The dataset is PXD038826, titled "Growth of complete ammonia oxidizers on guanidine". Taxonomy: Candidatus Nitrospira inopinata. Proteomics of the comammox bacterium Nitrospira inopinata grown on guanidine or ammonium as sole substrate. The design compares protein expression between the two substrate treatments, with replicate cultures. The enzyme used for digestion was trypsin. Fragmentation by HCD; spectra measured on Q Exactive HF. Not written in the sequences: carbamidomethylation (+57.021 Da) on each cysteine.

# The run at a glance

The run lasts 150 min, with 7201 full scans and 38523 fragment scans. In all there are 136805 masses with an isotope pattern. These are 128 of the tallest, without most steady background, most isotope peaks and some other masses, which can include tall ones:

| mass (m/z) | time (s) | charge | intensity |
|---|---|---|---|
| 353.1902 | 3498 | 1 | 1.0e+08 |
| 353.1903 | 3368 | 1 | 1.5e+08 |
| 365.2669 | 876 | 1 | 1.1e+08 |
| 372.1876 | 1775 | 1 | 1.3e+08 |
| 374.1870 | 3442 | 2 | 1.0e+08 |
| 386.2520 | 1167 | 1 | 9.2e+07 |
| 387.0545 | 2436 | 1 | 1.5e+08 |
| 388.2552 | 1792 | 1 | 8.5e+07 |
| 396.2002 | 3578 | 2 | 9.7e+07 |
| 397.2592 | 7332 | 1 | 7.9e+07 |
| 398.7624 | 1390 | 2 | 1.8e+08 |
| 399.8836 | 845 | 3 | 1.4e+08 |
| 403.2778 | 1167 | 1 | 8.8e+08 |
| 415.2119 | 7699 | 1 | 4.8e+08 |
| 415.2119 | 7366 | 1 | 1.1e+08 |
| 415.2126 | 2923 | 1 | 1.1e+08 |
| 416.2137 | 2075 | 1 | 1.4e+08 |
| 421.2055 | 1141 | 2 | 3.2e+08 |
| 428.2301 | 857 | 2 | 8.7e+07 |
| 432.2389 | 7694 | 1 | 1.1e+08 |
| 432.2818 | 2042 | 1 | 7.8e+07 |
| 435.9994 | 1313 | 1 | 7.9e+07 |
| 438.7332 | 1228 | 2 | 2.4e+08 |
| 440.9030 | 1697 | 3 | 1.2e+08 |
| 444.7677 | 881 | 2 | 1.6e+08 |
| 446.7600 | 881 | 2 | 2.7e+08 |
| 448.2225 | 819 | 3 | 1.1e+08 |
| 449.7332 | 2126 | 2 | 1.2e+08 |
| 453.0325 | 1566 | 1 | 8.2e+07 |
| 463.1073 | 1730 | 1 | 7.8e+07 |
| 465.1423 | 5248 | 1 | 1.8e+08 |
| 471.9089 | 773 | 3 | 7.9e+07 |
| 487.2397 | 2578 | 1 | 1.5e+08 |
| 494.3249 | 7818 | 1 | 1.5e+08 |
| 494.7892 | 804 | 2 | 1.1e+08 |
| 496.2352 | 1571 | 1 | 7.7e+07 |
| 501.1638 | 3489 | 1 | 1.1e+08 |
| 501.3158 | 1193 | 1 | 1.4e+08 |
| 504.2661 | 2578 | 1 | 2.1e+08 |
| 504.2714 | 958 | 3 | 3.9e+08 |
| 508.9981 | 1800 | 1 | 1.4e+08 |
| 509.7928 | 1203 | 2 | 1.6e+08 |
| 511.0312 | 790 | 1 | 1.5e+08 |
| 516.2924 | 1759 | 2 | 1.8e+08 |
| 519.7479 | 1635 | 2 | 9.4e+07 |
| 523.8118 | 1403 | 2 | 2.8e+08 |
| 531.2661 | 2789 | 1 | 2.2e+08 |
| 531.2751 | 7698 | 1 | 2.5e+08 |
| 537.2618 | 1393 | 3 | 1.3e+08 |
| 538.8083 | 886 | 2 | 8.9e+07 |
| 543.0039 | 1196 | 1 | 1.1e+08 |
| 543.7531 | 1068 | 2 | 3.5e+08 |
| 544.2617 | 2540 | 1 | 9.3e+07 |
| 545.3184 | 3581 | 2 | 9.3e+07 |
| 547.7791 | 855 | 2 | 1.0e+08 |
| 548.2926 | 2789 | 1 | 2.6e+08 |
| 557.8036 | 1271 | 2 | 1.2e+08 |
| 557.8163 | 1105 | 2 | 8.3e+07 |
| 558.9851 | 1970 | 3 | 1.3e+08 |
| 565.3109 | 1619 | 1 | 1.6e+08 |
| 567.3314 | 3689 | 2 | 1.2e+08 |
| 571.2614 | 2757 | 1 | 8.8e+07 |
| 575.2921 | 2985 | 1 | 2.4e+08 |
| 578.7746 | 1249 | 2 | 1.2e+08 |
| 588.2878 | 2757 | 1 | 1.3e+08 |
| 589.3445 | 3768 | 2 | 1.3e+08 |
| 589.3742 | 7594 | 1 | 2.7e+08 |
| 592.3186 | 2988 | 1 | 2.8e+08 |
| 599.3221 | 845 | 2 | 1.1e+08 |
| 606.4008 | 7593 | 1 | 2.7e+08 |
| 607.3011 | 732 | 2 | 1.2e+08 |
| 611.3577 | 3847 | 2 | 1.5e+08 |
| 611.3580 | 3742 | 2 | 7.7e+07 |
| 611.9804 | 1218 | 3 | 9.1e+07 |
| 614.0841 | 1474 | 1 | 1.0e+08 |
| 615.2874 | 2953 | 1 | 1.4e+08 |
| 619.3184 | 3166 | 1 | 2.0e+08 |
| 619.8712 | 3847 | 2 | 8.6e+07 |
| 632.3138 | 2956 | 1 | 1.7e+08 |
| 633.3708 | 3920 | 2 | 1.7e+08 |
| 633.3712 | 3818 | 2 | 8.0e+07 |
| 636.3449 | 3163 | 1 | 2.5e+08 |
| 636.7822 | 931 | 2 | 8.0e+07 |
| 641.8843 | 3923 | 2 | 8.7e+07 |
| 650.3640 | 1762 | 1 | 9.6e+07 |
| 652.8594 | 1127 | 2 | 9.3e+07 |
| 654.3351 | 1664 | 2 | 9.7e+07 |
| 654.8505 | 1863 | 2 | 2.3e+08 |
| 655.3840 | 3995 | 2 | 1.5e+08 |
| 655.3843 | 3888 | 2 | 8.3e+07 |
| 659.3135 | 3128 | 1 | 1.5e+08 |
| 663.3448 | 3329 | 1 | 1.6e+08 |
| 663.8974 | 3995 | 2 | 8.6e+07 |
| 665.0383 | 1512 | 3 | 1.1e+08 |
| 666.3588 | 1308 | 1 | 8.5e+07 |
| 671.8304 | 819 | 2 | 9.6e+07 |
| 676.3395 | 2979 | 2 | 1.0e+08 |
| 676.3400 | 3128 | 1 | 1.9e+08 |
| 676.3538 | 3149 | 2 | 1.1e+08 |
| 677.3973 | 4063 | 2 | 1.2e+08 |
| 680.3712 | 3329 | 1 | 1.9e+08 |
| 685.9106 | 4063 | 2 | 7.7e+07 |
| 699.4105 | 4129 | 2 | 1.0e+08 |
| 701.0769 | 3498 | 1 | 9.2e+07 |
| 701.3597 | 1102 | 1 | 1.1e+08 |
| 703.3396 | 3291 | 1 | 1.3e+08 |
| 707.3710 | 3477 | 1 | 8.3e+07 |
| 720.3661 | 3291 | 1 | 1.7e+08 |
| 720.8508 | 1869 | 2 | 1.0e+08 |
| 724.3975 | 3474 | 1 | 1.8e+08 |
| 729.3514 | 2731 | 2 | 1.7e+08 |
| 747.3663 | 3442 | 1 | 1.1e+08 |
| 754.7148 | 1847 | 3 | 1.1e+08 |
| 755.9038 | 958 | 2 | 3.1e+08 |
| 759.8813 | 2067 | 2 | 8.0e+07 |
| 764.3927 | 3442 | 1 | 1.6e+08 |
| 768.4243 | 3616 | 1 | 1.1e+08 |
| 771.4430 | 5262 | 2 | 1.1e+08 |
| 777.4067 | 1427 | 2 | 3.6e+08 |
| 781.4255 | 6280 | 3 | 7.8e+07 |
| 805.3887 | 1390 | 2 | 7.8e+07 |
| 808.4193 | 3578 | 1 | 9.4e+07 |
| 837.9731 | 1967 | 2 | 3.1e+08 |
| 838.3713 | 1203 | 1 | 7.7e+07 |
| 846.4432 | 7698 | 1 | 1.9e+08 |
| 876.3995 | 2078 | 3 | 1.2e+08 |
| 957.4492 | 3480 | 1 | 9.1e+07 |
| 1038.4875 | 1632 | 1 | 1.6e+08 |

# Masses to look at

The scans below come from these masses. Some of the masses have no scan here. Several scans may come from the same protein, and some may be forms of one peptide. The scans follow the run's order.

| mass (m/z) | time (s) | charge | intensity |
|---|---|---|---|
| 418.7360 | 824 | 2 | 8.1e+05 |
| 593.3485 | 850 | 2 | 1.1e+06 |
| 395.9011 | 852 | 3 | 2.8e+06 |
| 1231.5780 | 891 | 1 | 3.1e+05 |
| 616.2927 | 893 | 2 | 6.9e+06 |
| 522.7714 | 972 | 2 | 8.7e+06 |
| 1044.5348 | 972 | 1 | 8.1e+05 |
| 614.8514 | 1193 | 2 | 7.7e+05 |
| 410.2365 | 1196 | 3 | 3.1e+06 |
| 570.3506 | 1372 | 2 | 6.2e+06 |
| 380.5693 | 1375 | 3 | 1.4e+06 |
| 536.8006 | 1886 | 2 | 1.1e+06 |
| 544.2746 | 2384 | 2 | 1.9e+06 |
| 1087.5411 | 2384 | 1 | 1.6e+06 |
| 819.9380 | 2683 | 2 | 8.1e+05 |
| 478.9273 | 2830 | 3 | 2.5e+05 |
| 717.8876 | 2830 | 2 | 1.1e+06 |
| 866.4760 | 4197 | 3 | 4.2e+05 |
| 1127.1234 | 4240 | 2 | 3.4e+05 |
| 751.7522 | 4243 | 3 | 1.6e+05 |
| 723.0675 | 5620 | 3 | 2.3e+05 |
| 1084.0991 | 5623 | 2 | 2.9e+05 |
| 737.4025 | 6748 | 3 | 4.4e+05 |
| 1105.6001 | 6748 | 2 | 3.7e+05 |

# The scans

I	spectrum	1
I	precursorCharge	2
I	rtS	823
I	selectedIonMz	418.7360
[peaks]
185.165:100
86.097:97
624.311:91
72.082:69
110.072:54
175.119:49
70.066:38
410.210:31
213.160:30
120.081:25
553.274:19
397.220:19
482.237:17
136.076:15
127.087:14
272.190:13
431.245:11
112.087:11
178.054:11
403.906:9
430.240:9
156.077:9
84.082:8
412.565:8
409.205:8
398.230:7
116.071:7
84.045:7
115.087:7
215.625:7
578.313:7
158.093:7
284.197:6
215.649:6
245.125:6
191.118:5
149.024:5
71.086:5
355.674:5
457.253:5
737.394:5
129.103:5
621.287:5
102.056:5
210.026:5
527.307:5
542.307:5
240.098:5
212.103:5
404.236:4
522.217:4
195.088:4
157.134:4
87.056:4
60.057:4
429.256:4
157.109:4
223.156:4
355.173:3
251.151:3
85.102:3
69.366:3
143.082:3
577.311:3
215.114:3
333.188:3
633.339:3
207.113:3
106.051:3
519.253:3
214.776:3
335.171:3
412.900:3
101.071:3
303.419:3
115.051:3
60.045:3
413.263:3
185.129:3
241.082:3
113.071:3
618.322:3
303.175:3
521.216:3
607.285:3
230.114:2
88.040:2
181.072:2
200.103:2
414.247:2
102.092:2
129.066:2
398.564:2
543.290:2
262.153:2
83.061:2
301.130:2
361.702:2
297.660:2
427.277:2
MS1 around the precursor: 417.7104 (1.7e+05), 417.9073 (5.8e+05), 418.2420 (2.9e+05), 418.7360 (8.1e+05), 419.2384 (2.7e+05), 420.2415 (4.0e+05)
Peaks accounted for: 60.05 is S immonium; 72.08 is V immonium; 86.10 is L/I immonium; 101.07 is int AG-CO; 112.09 is R-NH3 immonium; 115.09 is int AA-CO; 129.07 is int AG; 136.08 is Y immonium; 143.08 is int AA; 157.11 is y1-H2O; 157.13 is int IA-CO; 158.09 is y1-NH3; 175.12 is y1; 185.13 is int IA; 185.17 is a2; 200.10 is int AAG; 213.16 is b2; 245.13 is y2-NH3; 262.15 is y2; 284.20 is b3; 482.24 is y4; 553.27 is y5; 607.29 is y6-NH3; 624.31 is y6; 737.39 is y7
ID: VIAAGYSR, secure, 99%

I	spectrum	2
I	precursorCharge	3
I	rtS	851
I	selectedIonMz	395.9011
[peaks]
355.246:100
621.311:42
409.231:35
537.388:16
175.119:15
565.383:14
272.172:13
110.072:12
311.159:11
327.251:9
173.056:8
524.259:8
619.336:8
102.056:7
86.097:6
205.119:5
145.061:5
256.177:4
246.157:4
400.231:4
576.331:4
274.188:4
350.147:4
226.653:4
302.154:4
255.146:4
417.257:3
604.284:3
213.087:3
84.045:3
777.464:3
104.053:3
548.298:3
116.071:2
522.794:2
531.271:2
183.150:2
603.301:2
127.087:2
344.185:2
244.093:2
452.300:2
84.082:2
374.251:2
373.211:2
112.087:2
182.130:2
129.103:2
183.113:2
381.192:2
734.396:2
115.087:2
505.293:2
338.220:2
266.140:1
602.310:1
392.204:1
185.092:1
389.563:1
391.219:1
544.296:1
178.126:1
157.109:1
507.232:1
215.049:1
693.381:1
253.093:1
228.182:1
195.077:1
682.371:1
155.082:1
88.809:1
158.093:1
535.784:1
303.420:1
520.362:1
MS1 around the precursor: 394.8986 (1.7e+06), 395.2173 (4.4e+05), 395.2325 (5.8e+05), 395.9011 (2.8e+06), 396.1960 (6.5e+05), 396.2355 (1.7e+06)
Peaks accounted for: 86.10 is L/I immonium; 110.07 is H immonium; 112.09 is R-NH3 immonium; 157.11 is y1-H2O; 158.09 is y1-NH3; 175.12 is y1; 178.13 is b3(2+); 185.09 is int PD-CO; 205.12 is y3(2+); 213.09 is int PD; 226.65 is b4(2+); 228.18 is a2; 253.09 is int DH; 255.15 is y2-NH3; 256.18 is b2; 272.17 is y2; 274.19 is b5-H2O(2+); 302.15 is y5-H2O(2+); 311.16 is y5(2+); 327.25 is a3; 338.22 is b3-NH3; 350.15 is int PDH; 355.25 is b3; 391.22 is y3-H2O; 392.20 is y3-NH3; 409.23 is y3; 452.30 is b4; 507.23 is y4-NH3; 524.26 is y4; 537.39 is a5; 565.38 is b5; 603.30 is y5-H2O; 604.28 is y5-NH3; 621.31 is y5; 734.40 is y6; 777.46 is b7
ID: RVVPLPDHPR, secure, 99%

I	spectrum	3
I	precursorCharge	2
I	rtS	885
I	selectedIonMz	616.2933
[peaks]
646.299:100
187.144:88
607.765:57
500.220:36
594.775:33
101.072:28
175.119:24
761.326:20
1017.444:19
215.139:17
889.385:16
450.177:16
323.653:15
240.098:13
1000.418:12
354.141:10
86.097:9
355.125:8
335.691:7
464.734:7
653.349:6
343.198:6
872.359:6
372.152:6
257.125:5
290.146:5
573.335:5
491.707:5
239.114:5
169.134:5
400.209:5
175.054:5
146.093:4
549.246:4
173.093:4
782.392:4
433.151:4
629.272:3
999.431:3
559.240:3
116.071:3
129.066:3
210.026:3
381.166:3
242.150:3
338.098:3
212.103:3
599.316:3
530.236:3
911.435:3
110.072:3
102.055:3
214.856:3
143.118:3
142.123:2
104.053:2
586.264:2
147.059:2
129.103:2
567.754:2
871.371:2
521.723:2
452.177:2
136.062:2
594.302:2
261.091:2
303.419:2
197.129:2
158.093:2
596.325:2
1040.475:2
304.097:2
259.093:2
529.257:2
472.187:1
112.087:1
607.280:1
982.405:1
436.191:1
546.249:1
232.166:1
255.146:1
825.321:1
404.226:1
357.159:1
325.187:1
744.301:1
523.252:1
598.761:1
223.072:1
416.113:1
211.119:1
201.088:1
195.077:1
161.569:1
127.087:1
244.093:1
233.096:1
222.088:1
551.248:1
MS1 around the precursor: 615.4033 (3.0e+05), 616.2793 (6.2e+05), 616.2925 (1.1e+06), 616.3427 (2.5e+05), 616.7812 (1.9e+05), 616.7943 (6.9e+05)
Peaks accounted for: 86.10 is L/I immonium; 101.07 is Q immonium; 112.09 is R-NH3 immonium; 158.09 is y1-NH3; 175.12 is y1; 187.14 is a2; 197.13 is b2-H2O; 215.14 is b2; 242.15 is int IQ; 244.09 is int QD; 257.13 is int QQ; 290.15 is y2; 323.65 is y5(2+); 325.19 is b3-H2O; 343.20 is b3; 357.16 is int PVC; 372.15 is int QQD; 381.17 is y6(2+); 433.15 is y3-NH3; 436.19 is y7-H2O(2+); 450.18 is y3; 472.19 is int DPVC; 500.22 is y8-H2O(2+); 549.25 is y4; 607.28 is prec-H2O(2+); 629.27 is y5-NH3; 646.30 is y5; 744.30 is y6-NH3; 761.33 is y6; 871.37 is y7-H2O; 872.36 is y7-NH3; 889.39 is y7; 999.43 is y8-H2O; 1000.42 is y8-NH3; 1017.44 is y8
ID: TIQQDPVCDR, secure, 99%

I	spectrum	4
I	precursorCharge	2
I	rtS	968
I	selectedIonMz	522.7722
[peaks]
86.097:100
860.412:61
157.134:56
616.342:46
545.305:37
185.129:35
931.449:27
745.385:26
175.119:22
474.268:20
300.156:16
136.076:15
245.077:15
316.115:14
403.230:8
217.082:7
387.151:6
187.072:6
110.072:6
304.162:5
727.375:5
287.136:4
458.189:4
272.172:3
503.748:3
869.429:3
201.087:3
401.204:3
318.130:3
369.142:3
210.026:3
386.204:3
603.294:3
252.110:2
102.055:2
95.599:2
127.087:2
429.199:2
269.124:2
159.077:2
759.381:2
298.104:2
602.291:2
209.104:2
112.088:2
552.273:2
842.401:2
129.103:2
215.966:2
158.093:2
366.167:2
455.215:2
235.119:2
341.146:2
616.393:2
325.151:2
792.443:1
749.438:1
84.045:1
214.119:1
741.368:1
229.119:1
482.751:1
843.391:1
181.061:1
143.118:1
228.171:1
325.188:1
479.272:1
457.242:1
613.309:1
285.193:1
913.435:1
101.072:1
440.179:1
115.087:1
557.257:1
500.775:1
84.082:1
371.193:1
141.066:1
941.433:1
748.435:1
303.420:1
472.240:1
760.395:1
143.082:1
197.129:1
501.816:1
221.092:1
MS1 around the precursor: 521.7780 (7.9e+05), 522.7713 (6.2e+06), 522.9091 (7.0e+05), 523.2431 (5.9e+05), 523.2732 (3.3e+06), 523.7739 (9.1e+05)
Peaks accounted for: 84.05 is E-H2O immonium; 86.10 is L/I immonium; 102.06 is E immonium; 112.09 is R-NH3 immonium; 115.09 is int AA-CO; 143.08 is int AA; 157.13 is a2; 158.09 is y1-NH3; 159.08 is int AD-CO; 175.12 is y1; 185.13 is b2; 187.07 is int AD; 201.09 is int EA; 214.12 is int AAA; 217.08 is int DE-CO; 229.12 is int VE; 245.08 is int DE; 287.14 is y2-NH3; 298.10 is int ADE-H2O; 300.16 is b3; 304.16 is y2; 316.12 is int ADE; 371.19 is int AAVE; 386.20 is y3-NH3; 387.15 is int ADEA; 401.20 is a4; 403.23 is y3; 429.20 is b4; 457.24 is y4-NH3; 474.27 is y4; 545.31 is y5; 616.34 is y6; 727.38 is y7-H2O; 745.39 is y7; 842.40 is y8-H2O; 843.39 is y8-NH3; 860.41 is y8; 913.44 is y9-H2O; 931.45 is y9
ID: LADEAAAVER, secure, 99%

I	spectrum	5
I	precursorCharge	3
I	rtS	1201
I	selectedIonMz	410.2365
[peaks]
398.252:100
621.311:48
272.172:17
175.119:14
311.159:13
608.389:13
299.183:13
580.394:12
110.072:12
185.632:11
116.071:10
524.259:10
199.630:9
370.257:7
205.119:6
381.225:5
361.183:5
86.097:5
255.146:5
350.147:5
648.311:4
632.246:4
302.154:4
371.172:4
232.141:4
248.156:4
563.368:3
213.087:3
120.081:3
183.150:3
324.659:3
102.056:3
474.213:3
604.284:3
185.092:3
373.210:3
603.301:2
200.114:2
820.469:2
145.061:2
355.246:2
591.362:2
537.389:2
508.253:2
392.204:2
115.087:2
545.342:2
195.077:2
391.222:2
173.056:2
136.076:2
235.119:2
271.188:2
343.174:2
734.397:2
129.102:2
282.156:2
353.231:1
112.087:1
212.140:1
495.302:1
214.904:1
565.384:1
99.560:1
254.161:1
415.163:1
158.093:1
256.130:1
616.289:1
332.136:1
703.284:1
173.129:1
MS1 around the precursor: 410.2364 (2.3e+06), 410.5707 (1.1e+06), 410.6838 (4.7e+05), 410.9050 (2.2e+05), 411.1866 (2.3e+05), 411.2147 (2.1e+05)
Against scan 2, this peptide measures about 43.01 Da heavier. The peaks in common include scan 2's y1, y2, y3(2+), y4, y5, y5(2+) and y6. Shifted by that mass, divided by the ion's charge: that scan's b2 to 299.18, b3 to 398.25, b3(2+) to 199.63, b4 to 495.30, b4(2+) to 248.16.
Peaks accounted for: 86.10 is L/I immonium; 110.07 is H immonium; 112.09 is R-NH3 immonium; 158.09 is y1-NH3; 175.12 is y1; 185.09 is int PD-CO; 199.63 is b3(2+); 200.11 is b1; 205.12 is y3(2+); 213.09 is int PD; 235.12 is int HP; 248.16 is b4(2+); 254.16 is y2-H2O; 255.15 is y2-NH3; 271.19 is a2; 272.17 is y2; 282.16 is b2-NH3; 299.18 is b2; 302.15 is y5-H2O(2+); 311.16 is y5(2+); 350.15 is int PDH; 370.26 is a3; 381.23 is b3-NH3; 391.22 is y3-H2O; 392.20 is y3-NH3; 398.25 is b3; 495.30 is b4; 524.26 is y4; 580.39 is a5; 591.36 is b5-NH3; 603.30 is y5-H2O; 604.28 is y5-NH3; 608.39 is b5; 621.31 is y5; 734.40 is y6; 820.47 is b7
ID: [Carbamyl]-RVVPLPDHPR, probable, 85%

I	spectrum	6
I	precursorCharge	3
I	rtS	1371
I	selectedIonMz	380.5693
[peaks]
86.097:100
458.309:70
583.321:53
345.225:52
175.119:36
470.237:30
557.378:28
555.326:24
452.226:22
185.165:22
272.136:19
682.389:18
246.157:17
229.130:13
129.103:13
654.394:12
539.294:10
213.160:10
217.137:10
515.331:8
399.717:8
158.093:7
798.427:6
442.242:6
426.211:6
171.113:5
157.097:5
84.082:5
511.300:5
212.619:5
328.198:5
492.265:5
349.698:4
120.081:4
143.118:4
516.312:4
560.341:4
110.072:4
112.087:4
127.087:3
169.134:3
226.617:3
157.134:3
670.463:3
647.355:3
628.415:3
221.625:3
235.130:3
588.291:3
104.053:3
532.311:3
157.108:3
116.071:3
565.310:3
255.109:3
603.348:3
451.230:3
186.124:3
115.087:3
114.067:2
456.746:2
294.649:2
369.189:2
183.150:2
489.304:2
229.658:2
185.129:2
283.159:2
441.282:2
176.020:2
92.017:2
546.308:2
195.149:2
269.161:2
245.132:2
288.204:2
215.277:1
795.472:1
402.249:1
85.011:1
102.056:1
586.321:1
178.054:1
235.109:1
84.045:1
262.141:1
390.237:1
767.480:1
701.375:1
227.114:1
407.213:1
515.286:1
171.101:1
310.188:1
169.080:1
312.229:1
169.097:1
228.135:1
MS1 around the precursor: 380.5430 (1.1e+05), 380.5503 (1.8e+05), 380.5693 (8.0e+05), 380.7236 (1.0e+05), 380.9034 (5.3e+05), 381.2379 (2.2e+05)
Peaks accounted for: 86.10 is L/I immonium; 112.09 is R-NH3 immonium; 143.12 is int VA-CO; 157.11 is y1-H2O; 158.09 is y1-NH3; 171.11 is int VA; 175.12 is y1; 185.17 is int LV-CO; 213.16 is int LV; 226.62 is b4-H2O(2+); 229.13 is y2-NH3; 229.66 is y4(2+); 246.16 is y2; 255.11 is b2-NH3; 272.14 is b2; 283.16 is b5-H2O(2+); 312.23 is int VIV; 328.20 is y3-NH3; 345.23 is y3; 369.19 is b3; 441.28 is y4-NH3; 442.24 is a4; 452.23 is b4-H2O; 458.31 is y4; 470.24 is b4; 555.33 is a5; 557.38 is y5; 565.31 is b5-H2O; 583.32 is b5; 654.39 is a6; 670.46 is y6; 682.39 is b6; 767.48 is a7; 795.47 is b7
ID: RDPTLVIVAR, secure, 99%

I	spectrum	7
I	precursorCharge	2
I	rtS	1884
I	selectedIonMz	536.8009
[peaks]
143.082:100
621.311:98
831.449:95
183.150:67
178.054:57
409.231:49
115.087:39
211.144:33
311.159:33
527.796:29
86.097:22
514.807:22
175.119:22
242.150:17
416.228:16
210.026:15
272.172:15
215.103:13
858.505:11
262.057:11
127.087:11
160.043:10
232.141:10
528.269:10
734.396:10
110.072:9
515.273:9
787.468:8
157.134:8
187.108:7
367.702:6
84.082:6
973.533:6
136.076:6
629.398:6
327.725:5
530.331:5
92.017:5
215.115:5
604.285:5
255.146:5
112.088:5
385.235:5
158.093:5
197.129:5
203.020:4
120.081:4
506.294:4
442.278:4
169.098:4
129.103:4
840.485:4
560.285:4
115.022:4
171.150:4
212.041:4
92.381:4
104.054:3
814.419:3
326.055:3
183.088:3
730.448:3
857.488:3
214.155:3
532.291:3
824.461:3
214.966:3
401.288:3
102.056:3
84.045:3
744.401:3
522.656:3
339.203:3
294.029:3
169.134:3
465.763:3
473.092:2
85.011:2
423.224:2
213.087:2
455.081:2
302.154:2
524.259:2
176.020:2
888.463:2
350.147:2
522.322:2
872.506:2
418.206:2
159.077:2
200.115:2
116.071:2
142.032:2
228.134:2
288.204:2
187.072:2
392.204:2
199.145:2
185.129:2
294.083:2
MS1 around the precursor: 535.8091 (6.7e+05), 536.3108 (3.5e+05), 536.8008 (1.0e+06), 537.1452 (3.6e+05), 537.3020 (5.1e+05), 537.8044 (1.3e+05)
Compared with scan 5, this peptide measures about 156.10 Da lighter. Recurring here: scan 5's y1, y2, y4, y5, y5(2+) and y6. Shifted by that mass: that scan's b2 to 143.08 (b1 here), b3 to 242.15 (b2 here), b4 to 339.20 (b3 here).
Peaks accounted for: 86.10 is L/I immonium; 110.07 is H immonium; 112.09 is R-NH3 immonium; 115.09 is a1; 143.08 is b1; 158.09 is y1-NH3; 169.13 is int VP-CO; 175.12 is y1; 183.15 is int PL-CO; 197.13 is int VP; 211.14 is int PL; 213.09 is int PD; 214.16 is a2; 242.15 is b2; 255.15 is y2-NH3; 272.17 is y2; 302.15 is y5-H2O(2+); 311.16 is y5(2+); 339.20 is b3; 350.15 is int PDH; 367.70 is y6(2+); 392.20 is y3-NH3; 409.23 is y3; 416.23 is y7(2+); 423.22 is int PLPD; 465.76 is y8(2+); 524.26 is y4; 527.80 is prec-H2O(2+); 560.29 is int PLPDH; 604.29 is y5-NH3; 621.31 is y5; 734.40 is y6; 814.42 is y7-NH3; 831.45 is y7
ID: [Carbamyl]-VVPLPDHPR, probable, 90%

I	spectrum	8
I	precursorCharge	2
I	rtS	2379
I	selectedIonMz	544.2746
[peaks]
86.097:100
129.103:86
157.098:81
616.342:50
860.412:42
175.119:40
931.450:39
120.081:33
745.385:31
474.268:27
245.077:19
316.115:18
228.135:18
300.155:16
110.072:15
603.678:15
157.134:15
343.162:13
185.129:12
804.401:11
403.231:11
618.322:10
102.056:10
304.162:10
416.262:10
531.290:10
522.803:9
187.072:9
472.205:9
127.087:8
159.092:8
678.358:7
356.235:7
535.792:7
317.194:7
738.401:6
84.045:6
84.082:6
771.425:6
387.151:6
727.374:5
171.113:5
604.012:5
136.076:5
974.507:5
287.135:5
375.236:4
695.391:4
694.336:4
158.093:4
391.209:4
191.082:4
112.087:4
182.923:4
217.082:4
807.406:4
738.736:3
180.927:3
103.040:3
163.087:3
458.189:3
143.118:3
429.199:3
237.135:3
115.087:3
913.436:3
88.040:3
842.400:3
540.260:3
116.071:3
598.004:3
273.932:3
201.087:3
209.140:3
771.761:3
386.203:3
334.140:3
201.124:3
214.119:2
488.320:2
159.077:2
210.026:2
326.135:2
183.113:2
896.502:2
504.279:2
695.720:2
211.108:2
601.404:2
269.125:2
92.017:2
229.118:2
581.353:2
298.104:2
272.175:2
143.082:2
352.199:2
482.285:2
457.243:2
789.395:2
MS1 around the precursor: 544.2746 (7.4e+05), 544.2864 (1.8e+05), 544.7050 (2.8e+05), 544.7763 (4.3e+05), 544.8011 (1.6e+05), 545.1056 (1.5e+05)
Relative to scan 4, the neutral mass is about 43.00 Da heavier. Shared peaks include scan 4's y1, y2, y3, y4, y6, y7, y8 and y9. Shifted by that mass: scan 4's b2 to 228.14, b3 to 343.16, b4 to 472.21.
Peaks accounted for: 84.05 is E-H2O immonium; 86.10 is L/I immonium; 88.04 is D immonium; 102.06 is E immonium; 112.09 is R-NH3 immonium; 115.09 is int AA-CO; 129.10 is a1; 143.08 is int AA; 143.12 is int AV-CO; 157.10 is b1; 158.09 is y1-NH3; 159.08 is int AD-CO; 171.11 is int AV; 175.12 is y1; 187.07 is int AD; 201.09 is int EA; 201.12 is int VE-CO; 211.11 is int VE-H2O; 214.12 is int AAA; 217.08 is int DE-CO; 228.14 is b2; 229.12 is int VE; 245.08 is int DE; 287.14 is y2-NH3; 298.10 is int ADE-H2O; 300.16 is int AVE; 304.16 is y2; 316.12 is int ADE; 343.16 is b3; 386.20 is y3-NH3; 387.15 is int ADEA; 403.23 is y3; 457.24 is y4-NH3; 472.21 is b4; 474.27 is y4; 616.34 is y6; 727.37 is y7-H2O; 745.39 is y7; 842.40 is y8-H2O; 860.41 is y8; 913.44 is b9; 931.45 is y9
ID: [Carbamyl]-LADEAAAVER, probable, 85%

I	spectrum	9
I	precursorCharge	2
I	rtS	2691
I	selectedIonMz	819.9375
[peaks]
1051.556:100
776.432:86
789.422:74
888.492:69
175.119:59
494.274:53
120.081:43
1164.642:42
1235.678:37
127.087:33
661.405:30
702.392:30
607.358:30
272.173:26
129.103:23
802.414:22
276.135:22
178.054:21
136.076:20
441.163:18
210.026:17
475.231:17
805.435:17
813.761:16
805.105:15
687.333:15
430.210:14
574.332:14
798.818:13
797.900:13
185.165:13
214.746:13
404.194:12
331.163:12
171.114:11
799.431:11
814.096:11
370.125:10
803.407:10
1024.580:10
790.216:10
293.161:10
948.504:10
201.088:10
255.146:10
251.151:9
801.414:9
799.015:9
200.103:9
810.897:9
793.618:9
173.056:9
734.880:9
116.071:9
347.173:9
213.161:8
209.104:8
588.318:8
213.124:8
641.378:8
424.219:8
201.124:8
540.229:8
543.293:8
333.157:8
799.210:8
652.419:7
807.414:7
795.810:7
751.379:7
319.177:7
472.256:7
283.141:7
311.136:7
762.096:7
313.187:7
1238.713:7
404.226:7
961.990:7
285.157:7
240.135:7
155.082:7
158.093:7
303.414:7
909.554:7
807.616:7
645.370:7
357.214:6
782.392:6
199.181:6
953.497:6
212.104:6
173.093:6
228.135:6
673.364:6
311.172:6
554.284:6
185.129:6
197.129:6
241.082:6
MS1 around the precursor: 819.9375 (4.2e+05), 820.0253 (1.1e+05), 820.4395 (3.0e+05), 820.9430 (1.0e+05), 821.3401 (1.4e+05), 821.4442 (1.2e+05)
Peaks accounted for: 120.08 is F immonium; 136.08 is Y immonium; 158.09 is y1-NH3; 175.12 is y1; 276.14 is b3; 313.19 is int QAL; 333.16 is int GFQ; 347.17 is int FQA; 404.19 is b4; 404.23 is y4; 475.23 is b5; 574.33 is y6; 588.32 is b6; 645.37 is y7; 673.36 is y14-H2O(2+); 702.39 is y8; 751.38 is b7; 789.42 is y9; 888.49 is y10; 1051.56 is y11; 1164.64 is y12; 1235.68 is y13
ID: AGFQALYVSGAGLSAAR, secure, 99%

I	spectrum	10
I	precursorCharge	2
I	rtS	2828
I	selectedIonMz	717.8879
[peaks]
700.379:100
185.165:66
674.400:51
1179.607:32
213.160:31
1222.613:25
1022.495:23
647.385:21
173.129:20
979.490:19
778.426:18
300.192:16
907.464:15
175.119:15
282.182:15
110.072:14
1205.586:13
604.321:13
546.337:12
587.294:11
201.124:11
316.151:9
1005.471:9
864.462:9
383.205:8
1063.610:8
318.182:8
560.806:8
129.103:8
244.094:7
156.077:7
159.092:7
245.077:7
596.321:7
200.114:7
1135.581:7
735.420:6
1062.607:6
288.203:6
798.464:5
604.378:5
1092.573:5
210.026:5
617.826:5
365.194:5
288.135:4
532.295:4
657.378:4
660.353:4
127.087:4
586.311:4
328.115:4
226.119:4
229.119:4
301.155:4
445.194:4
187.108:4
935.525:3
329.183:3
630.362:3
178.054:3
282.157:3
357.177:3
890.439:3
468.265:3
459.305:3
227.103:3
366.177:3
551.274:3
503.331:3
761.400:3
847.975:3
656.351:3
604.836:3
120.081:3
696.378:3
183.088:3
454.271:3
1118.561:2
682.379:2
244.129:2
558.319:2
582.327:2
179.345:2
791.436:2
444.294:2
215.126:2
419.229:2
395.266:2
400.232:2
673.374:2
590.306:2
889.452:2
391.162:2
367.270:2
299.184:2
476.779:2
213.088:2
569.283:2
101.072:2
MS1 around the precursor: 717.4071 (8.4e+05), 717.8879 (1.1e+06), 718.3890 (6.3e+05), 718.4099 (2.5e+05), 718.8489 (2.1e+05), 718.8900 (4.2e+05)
Peaks accounted for: 175.12 is y1; 185.17 is a2; 213.16 is b2; 282.18 is b3-H2O; 288.20 is y2; 300.19 is b3; 316.15 is int SLD; 395.27 is b4-H2O; 445.19 is int SLDE; 459.31 is y3; 546.34 is y4; 630.36 is y5-NH3; 647.39 is y5; 761.40 is y6-NH3; 778.43 is y6; 889.45 is y7-H2O; 890.44 is y7-NH3; 907.46 is y7; 1005.47 is y8-NH3; 1022.50 is y8; 1118.56 is y9-NH3; 1135.58 is y9; 1205.59 is y10-NH3; 1222.61 is y10
ID: LVSLDEMTSK[Carbamyl]IR, probable, 90%

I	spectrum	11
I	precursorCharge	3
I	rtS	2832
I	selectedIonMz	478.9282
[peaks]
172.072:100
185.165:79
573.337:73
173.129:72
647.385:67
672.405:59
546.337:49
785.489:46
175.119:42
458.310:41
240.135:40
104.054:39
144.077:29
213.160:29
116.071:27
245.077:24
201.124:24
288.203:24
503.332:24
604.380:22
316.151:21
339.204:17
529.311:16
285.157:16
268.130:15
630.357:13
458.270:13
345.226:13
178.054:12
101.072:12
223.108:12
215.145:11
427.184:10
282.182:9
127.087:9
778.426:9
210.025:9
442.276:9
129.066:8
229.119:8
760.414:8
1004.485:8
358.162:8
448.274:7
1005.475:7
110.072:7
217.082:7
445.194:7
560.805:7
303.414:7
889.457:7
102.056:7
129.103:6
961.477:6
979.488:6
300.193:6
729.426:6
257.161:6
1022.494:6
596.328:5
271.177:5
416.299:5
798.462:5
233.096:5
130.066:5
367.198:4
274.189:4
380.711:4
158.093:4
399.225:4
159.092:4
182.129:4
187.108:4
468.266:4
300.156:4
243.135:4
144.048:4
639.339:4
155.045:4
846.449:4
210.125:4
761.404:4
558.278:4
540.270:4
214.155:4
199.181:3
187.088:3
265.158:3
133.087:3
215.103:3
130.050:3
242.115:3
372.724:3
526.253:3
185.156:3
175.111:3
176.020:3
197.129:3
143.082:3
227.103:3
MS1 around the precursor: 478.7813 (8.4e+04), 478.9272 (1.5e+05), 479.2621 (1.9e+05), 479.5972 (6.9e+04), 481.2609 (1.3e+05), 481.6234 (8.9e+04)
Same neutral mass as scan 10, in a different charge state and at about the same time. The peaks in common include that scan's b2, b3, y1, y2, y4, y5, y6 and y8.
Peaks accounted for: 102.06 is E immonium; 104.05 is M immonium; 158.09 is y1-NH3; 175.12 is y1; 185.17 is a2; 213.16 is b2; 265.16 is y4-NH3(2+); 271.18 is y2-NH3; 282.18 is b3-H2O; 288.20 is y2; 300.19 is b3; 316.15 is int SLD; 358.16 is int LDE; 380.71 is y6-H2O(2+); 442.28 is y3-NH3; 445.19 is int SLDE; 529.31 is y4-NH3; 546.34 is y4; 630.36 is y5-NH3; 639.34 is b6-H2O; 647.39 is y5; 760.41 is y6-H2O; 761.40 is y6-NH3; 778.43 is y6; 889.46 is y7-H2O; 1004.49 is y8-H2O; 1005.48 is y8-NH3; 1022.49 is y8
ID: LVSLDEMTSK[Carbamyl]IR, probable, 90%

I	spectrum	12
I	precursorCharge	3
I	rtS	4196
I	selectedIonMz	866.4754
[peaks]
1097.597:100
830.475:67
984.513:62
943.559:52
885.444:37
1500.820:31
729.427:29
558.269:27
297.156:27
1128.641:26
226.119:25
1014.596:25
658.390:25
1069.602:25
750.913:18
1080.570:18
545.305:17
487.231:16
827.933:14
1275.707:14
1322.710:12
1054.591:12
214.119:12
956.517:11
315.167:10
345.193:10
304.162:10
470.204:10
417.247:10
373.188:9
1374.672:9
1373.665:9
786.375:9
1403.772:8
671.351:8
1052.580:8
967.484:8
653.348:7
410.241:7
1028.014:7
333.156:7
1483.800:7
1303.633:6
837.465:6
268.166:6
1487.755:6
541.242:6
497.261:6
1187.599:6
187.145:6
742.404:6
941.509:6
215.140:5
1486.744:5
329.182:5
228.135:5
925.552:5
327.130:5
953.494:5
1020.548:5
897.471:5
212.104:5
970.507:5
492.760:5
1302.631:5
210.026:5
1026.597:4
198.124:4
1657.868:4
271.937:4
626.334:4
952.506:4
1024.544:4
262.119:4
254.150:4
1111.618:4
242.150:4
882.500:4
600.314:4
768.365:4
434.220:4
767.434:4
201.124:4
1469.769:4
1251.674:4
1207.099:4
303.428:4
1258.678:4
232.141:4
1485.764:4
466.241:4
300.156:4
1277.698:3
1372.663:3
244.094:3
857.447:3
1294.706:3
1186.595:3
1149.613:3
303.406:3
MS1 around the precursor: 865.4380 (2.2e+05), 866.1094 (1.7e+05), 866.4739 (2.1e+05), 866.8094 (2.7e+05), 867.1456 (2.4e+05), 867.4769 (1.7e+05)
Peaks accounted for: 187.15 is int LT-CO; 201.12 is int TV; 215.14 is int LT; 226.12 is int PGA; 242.15 is int LQ; 244.09 is b2; 262.12 is int FN; 268.17 is int LPG; 300.16 is int AID; 304.16 is y2; 329.18 is a3; 333.16 is int AFN; 373.19 is int PGAF; 417.25 is y3; 434.22 is b8-H2O(2+); 487.23 is int PGAFN; 492.76 is b9(2+); 545.31 is y4; 558.27 is int PGAFNA; 626.33 is b12(2+); 653.35 is b13-NH3(2+); 658.39 is y5; 729.43 is y6; 742.40 is y14-NH3(2+); 750.91 is y14(2+); 768.37 is b7-H2O; 786.38 is b7; 827.93 is b16(2+); 830.48 is y7; 857.45 is a8; 885.44 is b8; 925.55 is y8-H2O; 943.56 is y8; 956.52 is a9; 967.48 is b9-NH3; 984.51 is b9; 1014.60 is y9; 1069.60 is a10; 1080.57 is b10-NH3; 1097.60 is b10; 1111.62 is y10-NH3; 1128.64 is y10; 1251.67 is b12; 1258.68 is y11-NH3; 1275.71 is y11; 1294.71 is a13; 1322.71 is b13; 1403.77 is y13; 1469.77 is b14; 1483.80 is y14-NH3; 1500.82 is y14
ID: [Carbamyl]-EAIDRGTVVLPGAFNALTALQIER, probable, 85%

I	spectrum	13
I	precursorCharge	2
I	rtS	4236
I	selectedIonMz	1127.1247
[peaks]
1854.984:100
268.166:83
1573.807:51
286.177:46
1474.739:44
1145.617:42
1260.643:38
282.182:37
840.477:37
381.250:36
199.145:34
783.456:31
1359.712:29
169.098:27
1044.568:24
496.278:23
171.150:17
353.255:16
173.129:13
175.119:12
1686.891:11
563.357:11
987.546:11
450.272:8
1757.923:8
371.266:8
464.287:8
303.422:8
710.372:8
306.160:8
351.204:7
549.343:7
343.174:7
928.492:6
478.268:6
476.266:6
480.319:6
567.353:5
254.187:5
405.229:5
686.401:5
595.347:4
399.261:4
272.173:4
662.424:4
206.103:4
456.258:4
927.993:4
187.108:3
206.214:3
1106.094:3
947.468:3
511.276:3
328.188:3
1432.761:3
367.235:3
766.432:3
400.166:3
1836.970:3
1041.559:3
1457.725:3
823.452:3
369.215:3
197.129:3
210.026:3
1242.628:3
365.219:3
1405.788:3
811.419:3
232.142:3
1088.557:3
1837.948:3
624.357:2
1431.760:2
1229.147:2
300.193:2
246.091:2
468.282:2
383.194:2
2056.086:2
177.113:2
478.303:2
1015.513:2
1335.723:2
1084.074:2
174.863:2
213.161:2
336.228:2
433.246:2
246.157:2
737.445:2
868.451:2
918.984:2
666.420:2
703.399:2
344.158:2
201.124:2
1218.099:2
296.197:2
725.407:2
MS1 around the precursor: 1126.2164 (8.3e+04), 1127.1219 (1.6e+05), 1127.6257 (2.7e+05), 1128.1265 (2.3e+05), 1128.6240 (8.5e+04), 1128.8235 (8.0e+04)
Peaks accounted for: 169.10 is int PA; 171.15 is a2; 173.13 is int SI-CO; 175.12 is y1; 187.11 is int VS; 199.15 is b2; 201.12 is int SI; 213.16 is int IV; 268.17 is b3-H2O; 282.18 is int IPA; 286.18 is b3; 300.19 is int VSI; 306.16 is y2; 328.19 is int IVD; 365.22 is int GPPL; 369.22 is int SIPA; 371.27 is a4; 381.25 is b4-H2O; 399.26 is b4; 405.23 is y3; 476.27 is y4; 478.30 is b5-H2O; 496.28 is int PAIVD; 549.34 is b6-H2O; 567.35 is b6; 595.35 is int PAIVDV; 662.42 is b7-H2O; 686.40 is y6; 766.43 is y7-NH3; 783.46 is y7; 823.45 is y8-NH3; 840.48 is y8; 918.98 is y18-H2O(2+); 927.99 is y18(2+); 928.49 is y18(2+) isotope; 987.55 is y9; 1044.57 is y10; 1145.62 is y11; 1242.63 is y12-H2O; 1260.64 is y12; 1359.71 is y13; 1457.73 is y14-NH3; 1474.74 is y14; 1573.81 is y15; 1686.89 is y16; 1757.92 is y17; 1836.97 is y18-H2O; 1837.95 is y18-NH3; 1854.98 is y18
ID: VVSIPAIVDVDTGFGPPLAVMR, secure, 99%

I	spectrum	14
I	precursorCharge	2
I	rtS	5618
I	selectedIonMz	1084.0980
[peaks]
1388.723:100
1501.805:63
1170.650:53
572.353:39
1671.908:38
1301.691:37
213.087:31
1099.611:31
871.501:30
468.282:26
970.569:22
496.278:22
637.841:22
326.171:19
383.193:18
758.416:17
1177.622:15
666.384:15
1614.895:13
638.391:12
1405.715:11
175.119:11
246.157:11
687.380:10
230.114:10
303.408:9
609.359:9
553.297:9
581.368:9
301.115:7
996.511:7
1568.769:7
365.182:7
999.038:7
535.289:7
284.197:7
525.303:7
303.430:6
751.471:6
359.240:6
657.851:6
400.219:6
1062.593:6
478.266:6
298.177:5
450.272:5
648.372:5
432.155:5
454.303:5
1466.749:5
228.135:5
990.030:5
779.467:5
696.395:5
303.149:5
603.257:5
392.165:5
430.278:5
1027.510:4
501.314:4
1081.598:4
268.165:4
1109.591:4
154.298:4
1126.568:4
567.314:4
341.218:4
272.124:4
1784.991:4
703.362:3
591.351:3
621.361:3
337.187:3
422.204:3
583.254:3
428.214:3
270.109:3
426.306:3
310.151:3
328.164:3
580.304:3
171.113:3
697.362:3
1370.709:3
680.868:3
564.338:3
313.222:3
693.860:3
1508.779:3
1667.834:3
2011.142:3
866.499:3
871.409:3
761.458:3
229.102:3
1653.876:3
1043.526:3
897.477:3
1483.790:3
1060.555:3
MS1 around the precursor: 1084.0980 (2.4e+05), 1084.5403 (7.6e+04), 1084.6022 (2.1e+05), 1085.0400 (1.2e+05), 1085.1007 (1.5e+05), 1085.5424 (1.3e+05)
Peaks accounted for: 171.11 is b2; 175.12 is y1; 213.09 is int PD; 246.16 is y2; 268.17 is b3; 284.20 is int LGL; 326.17 is int LPD; 359.24 is y3; 365.18 is b4-H2O; 383.19 is b4; 430.28 is y4; 468.28 is a5; 478.27 is b5-H2O; 496.28 is b5; 501.31 is y5; 525.30 is a6; 535.29 is b6-H2O; 553.30 is b6; 572.35 is y6; 609.36 is int PDLGLL; 638.39 is a7; 648.37 is b7-H2O; 666.38 is b7; 687.38 is y7; 751.47 is a8; 758.42 is y8; 761.46 is b8-H2O; 779.47 is b8; 866.50 is b9; 871.50 is y9; 970.57 is y10; 990.03 is y20-H2O(2+); 999.04 is y20(2+); 1081.60 is y11-H2O; 1099.61 is y11; 1170.65 is y12; 1301.69 is y13; 1370.71 is y14-H2O; 1388.72 is y14; 1483.79 is y15-H2O; 1501.81 is y15; 1614.90 is y16; 1671.91 is y17; 1784.99 is y18
ID: GLPDLGLLSMAEVLADAAAIAR, secure, 99%

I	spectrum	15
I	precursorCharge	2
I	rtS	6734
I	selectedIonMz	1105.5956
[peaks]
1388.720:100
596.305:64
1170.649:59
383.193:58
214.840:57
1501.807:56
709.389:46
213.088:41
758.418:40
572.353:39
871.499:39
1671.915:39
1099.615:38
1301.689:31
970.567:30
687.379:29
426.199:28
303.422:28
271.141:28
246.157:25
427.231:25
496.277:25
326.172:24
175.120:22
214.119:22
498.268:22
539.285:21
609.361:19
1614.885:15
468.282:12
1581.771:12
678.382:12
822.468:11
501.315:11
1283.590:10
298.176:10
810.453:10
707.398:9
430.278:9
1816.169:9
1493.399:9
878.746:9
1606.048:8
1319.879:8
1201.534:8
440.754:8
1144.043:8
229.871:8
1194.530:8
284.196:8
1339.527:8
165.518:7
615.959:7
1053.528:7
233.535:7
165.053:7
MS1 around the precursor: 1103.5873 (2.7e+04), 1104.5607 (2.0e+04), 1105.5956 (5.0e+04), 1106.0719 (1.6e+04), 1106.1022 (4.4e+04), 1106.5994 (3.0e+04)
Relative to scan 14, the neutral mass is about 43.00 Da heavier. The peaks in common include that scan's y10, y11, y12, y13, y14, y15, y16 and y17. Moved by the same mass: scan 14's b4 to 426.20, b5 to 539.29, b6 to 596.31, b7 to 709.39, b8 to 822.47.
Peaks accounted for: 175.12 is y1; 213.09 is int PD; 214.12 is b2; 246.16 is y2; 284.20 is int LGL; 326.17 is int LPD; 383.19 is int PDLG; 426.20 is b4; 430.28 is y4; 496.28 is int PDLGL; 501.32 is y5; 539.29 is b5; 572.35 is y6; 596.31 is b6; 609.36 is int PDLGLL; 687.38 is y7; 709.39 is b7; 758.42 is y8; 822.47 is b8; 871.50 is y9; 970.57 is y10; 1099.62 is y11; 1170.65 is y12; 1301.69 is y13; 1388.72 is y14; 1501.81 is y15; 1614.89 is y16; 1671.92 is y17
ID: [Carbamyl]-GLPDLGLLSMAEVLADAAAIAR, probable, 85%

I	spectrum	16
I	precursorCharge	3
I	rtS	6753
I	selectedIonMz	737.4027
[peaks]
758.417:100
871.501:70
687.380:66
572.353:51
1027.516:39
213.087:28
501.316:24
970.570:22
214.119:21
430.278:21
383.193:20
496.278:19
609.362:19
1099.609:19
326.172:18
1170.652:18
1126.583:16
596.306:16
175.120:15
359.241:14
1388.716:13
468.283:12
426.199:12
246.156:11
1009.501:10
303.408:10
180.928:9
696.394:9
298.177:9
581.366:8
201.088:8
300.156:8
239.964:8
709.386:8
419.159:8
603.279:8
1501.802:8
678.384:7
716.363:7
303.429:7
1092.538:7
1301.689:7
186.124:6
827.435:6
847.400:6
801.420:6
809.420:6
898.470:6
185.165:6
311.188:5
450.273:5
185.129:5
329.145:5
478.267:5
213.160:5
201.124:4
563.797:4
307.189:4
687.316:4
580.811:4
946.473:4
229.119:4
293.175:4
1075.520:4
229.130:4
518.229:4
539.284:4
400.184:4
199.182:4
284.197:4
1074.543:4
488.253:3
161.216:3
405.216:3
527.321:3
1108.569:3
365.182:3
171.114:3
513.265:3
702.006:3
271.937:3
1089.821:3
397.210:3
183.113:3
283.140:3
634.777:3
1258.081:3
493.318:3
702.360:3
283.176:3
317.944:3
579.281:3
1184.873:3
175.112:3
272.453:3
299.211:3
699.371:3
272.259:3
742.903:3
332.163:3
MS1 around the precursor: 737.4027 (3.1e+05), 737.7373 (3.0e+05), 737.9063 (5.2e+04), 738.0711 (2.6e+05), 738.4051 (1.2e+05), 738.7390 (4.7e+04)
The same neutral mass and time as scan 15, whose y8, y9, y10, y11, y12, y13, y14 and y15 are here too. So this is probably the same peptide, although on its own this scan gives no match.
Peaks accounted for: no assignments
ID: unidentified

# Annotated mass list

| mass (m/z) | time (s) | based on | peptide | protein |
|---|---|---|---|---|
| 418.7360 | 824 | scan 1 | VIAAGYSR | NAD-dependent epimerase/dehydratase (A0A0S4KXC2) |
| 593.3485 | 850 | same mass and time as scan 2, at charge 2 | RVVPLPDHPR | NAD-dependent epimerase/dehydratase (A0A0S4KXC2) |
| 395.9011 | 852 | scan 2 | RVVPLPDHPR | NAD-dependent epimerase/dehydratase (A0A0S4KXC2) |
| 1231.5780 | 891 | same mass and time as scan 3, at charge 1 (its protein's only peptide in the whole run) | TIQQDPVCDR | IPT/TIG domain-containing protein (A0A0S4KVJ5) (rests on one peptide) |
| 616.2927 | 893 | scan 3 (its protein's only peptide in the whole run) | TIQQDPVCDR | IPT/TIG domain-containing protein (A0A0S4KVJ5) (rests on one peptide) |
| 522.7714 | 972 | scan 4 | LADEAAAVER | rpe |
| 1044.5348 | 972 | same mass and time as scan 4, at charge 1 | LADEAAAVER | rpe |
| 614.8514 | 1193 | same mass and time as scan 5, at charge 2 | [Carbamyl]-RVVPLPDHPR | NAD-dependent epimerase/dehydratase (A0A0S4KXC2) |
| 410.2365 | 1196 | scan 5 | [Carbamyl]-RVVPLPDHPR | NAD-dependent epimerase/dehydratase (A0A0S4KXC2) |
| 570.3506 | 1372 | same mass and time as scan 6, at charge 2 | RDPTLVIVAR | prpB |
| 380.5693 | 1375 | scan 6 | RDPTLVIVAR | prpB |
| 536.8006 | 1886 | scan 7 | [Carbamyl]-VVPLPDHPR | NAD-dependent epimerase/dehydratase (A0A0S4KXC2) |
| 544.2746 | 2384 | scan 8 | [Carbamyl]-LADEAAAVER | rpe |
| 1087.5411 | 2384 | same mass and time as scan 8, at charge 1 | [Carbamyl]-LADEAAAVER | rpe |
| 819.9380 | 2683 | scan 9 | AGFQALYVSGAGLSAAR | prpB |
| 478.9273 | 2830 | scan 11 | LVSLDEMTSK[Carbamyl]IR | prpB |
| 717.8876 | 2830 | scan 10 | LVSLDEMTSK[Carbamyl]IR | prpB |
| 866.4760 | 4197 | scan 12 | [Carbamyl]-EAIDRGTVVLPGAFNALTALQIER | prpB |
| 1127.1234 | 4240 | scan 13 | VVSIPAIVDVDTGFGPPLAVMR | prpB |
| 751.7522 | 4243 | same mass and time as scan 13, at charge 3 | VVSIPAIVDVDTGFGPPLAVMR | prpB |
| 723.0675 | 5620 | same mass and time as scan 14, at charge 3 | GLPDLGLLSMAEVLADAAAIAR | prpB |
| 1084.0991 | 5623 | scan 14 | GLPDLGLLSMAEVLADAAAIAR | prpB |
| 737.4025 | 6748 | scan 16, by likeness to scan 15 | [Carbamyl]-GLPDLGLLSMAEVLADAAAIAR | prpB |
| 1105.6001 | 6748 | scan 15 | [Carbamyl]-GLPDLGLLSMAEVLADAAAIAR | prpB |

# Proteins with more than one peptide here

- Scans 1, 2, 5 and 7: 3 peptides of NAD-dependent epimerase/dehydratase (NITINOP_3028, A0A0S4KXC2, Candidatus Nitrospira). These scans cover residues 78-87 and 186-193 of its 253 residues.
- Scans 6, 9, 10, 11, 12, 13, 14 and 15: 6 peptides of Methylisocitrate lyase (prpB, A0A0S4KU05, Candidatus Nitrospira). These scans cover residues 15-99, 131-142 and 149-158 of its 307 residues.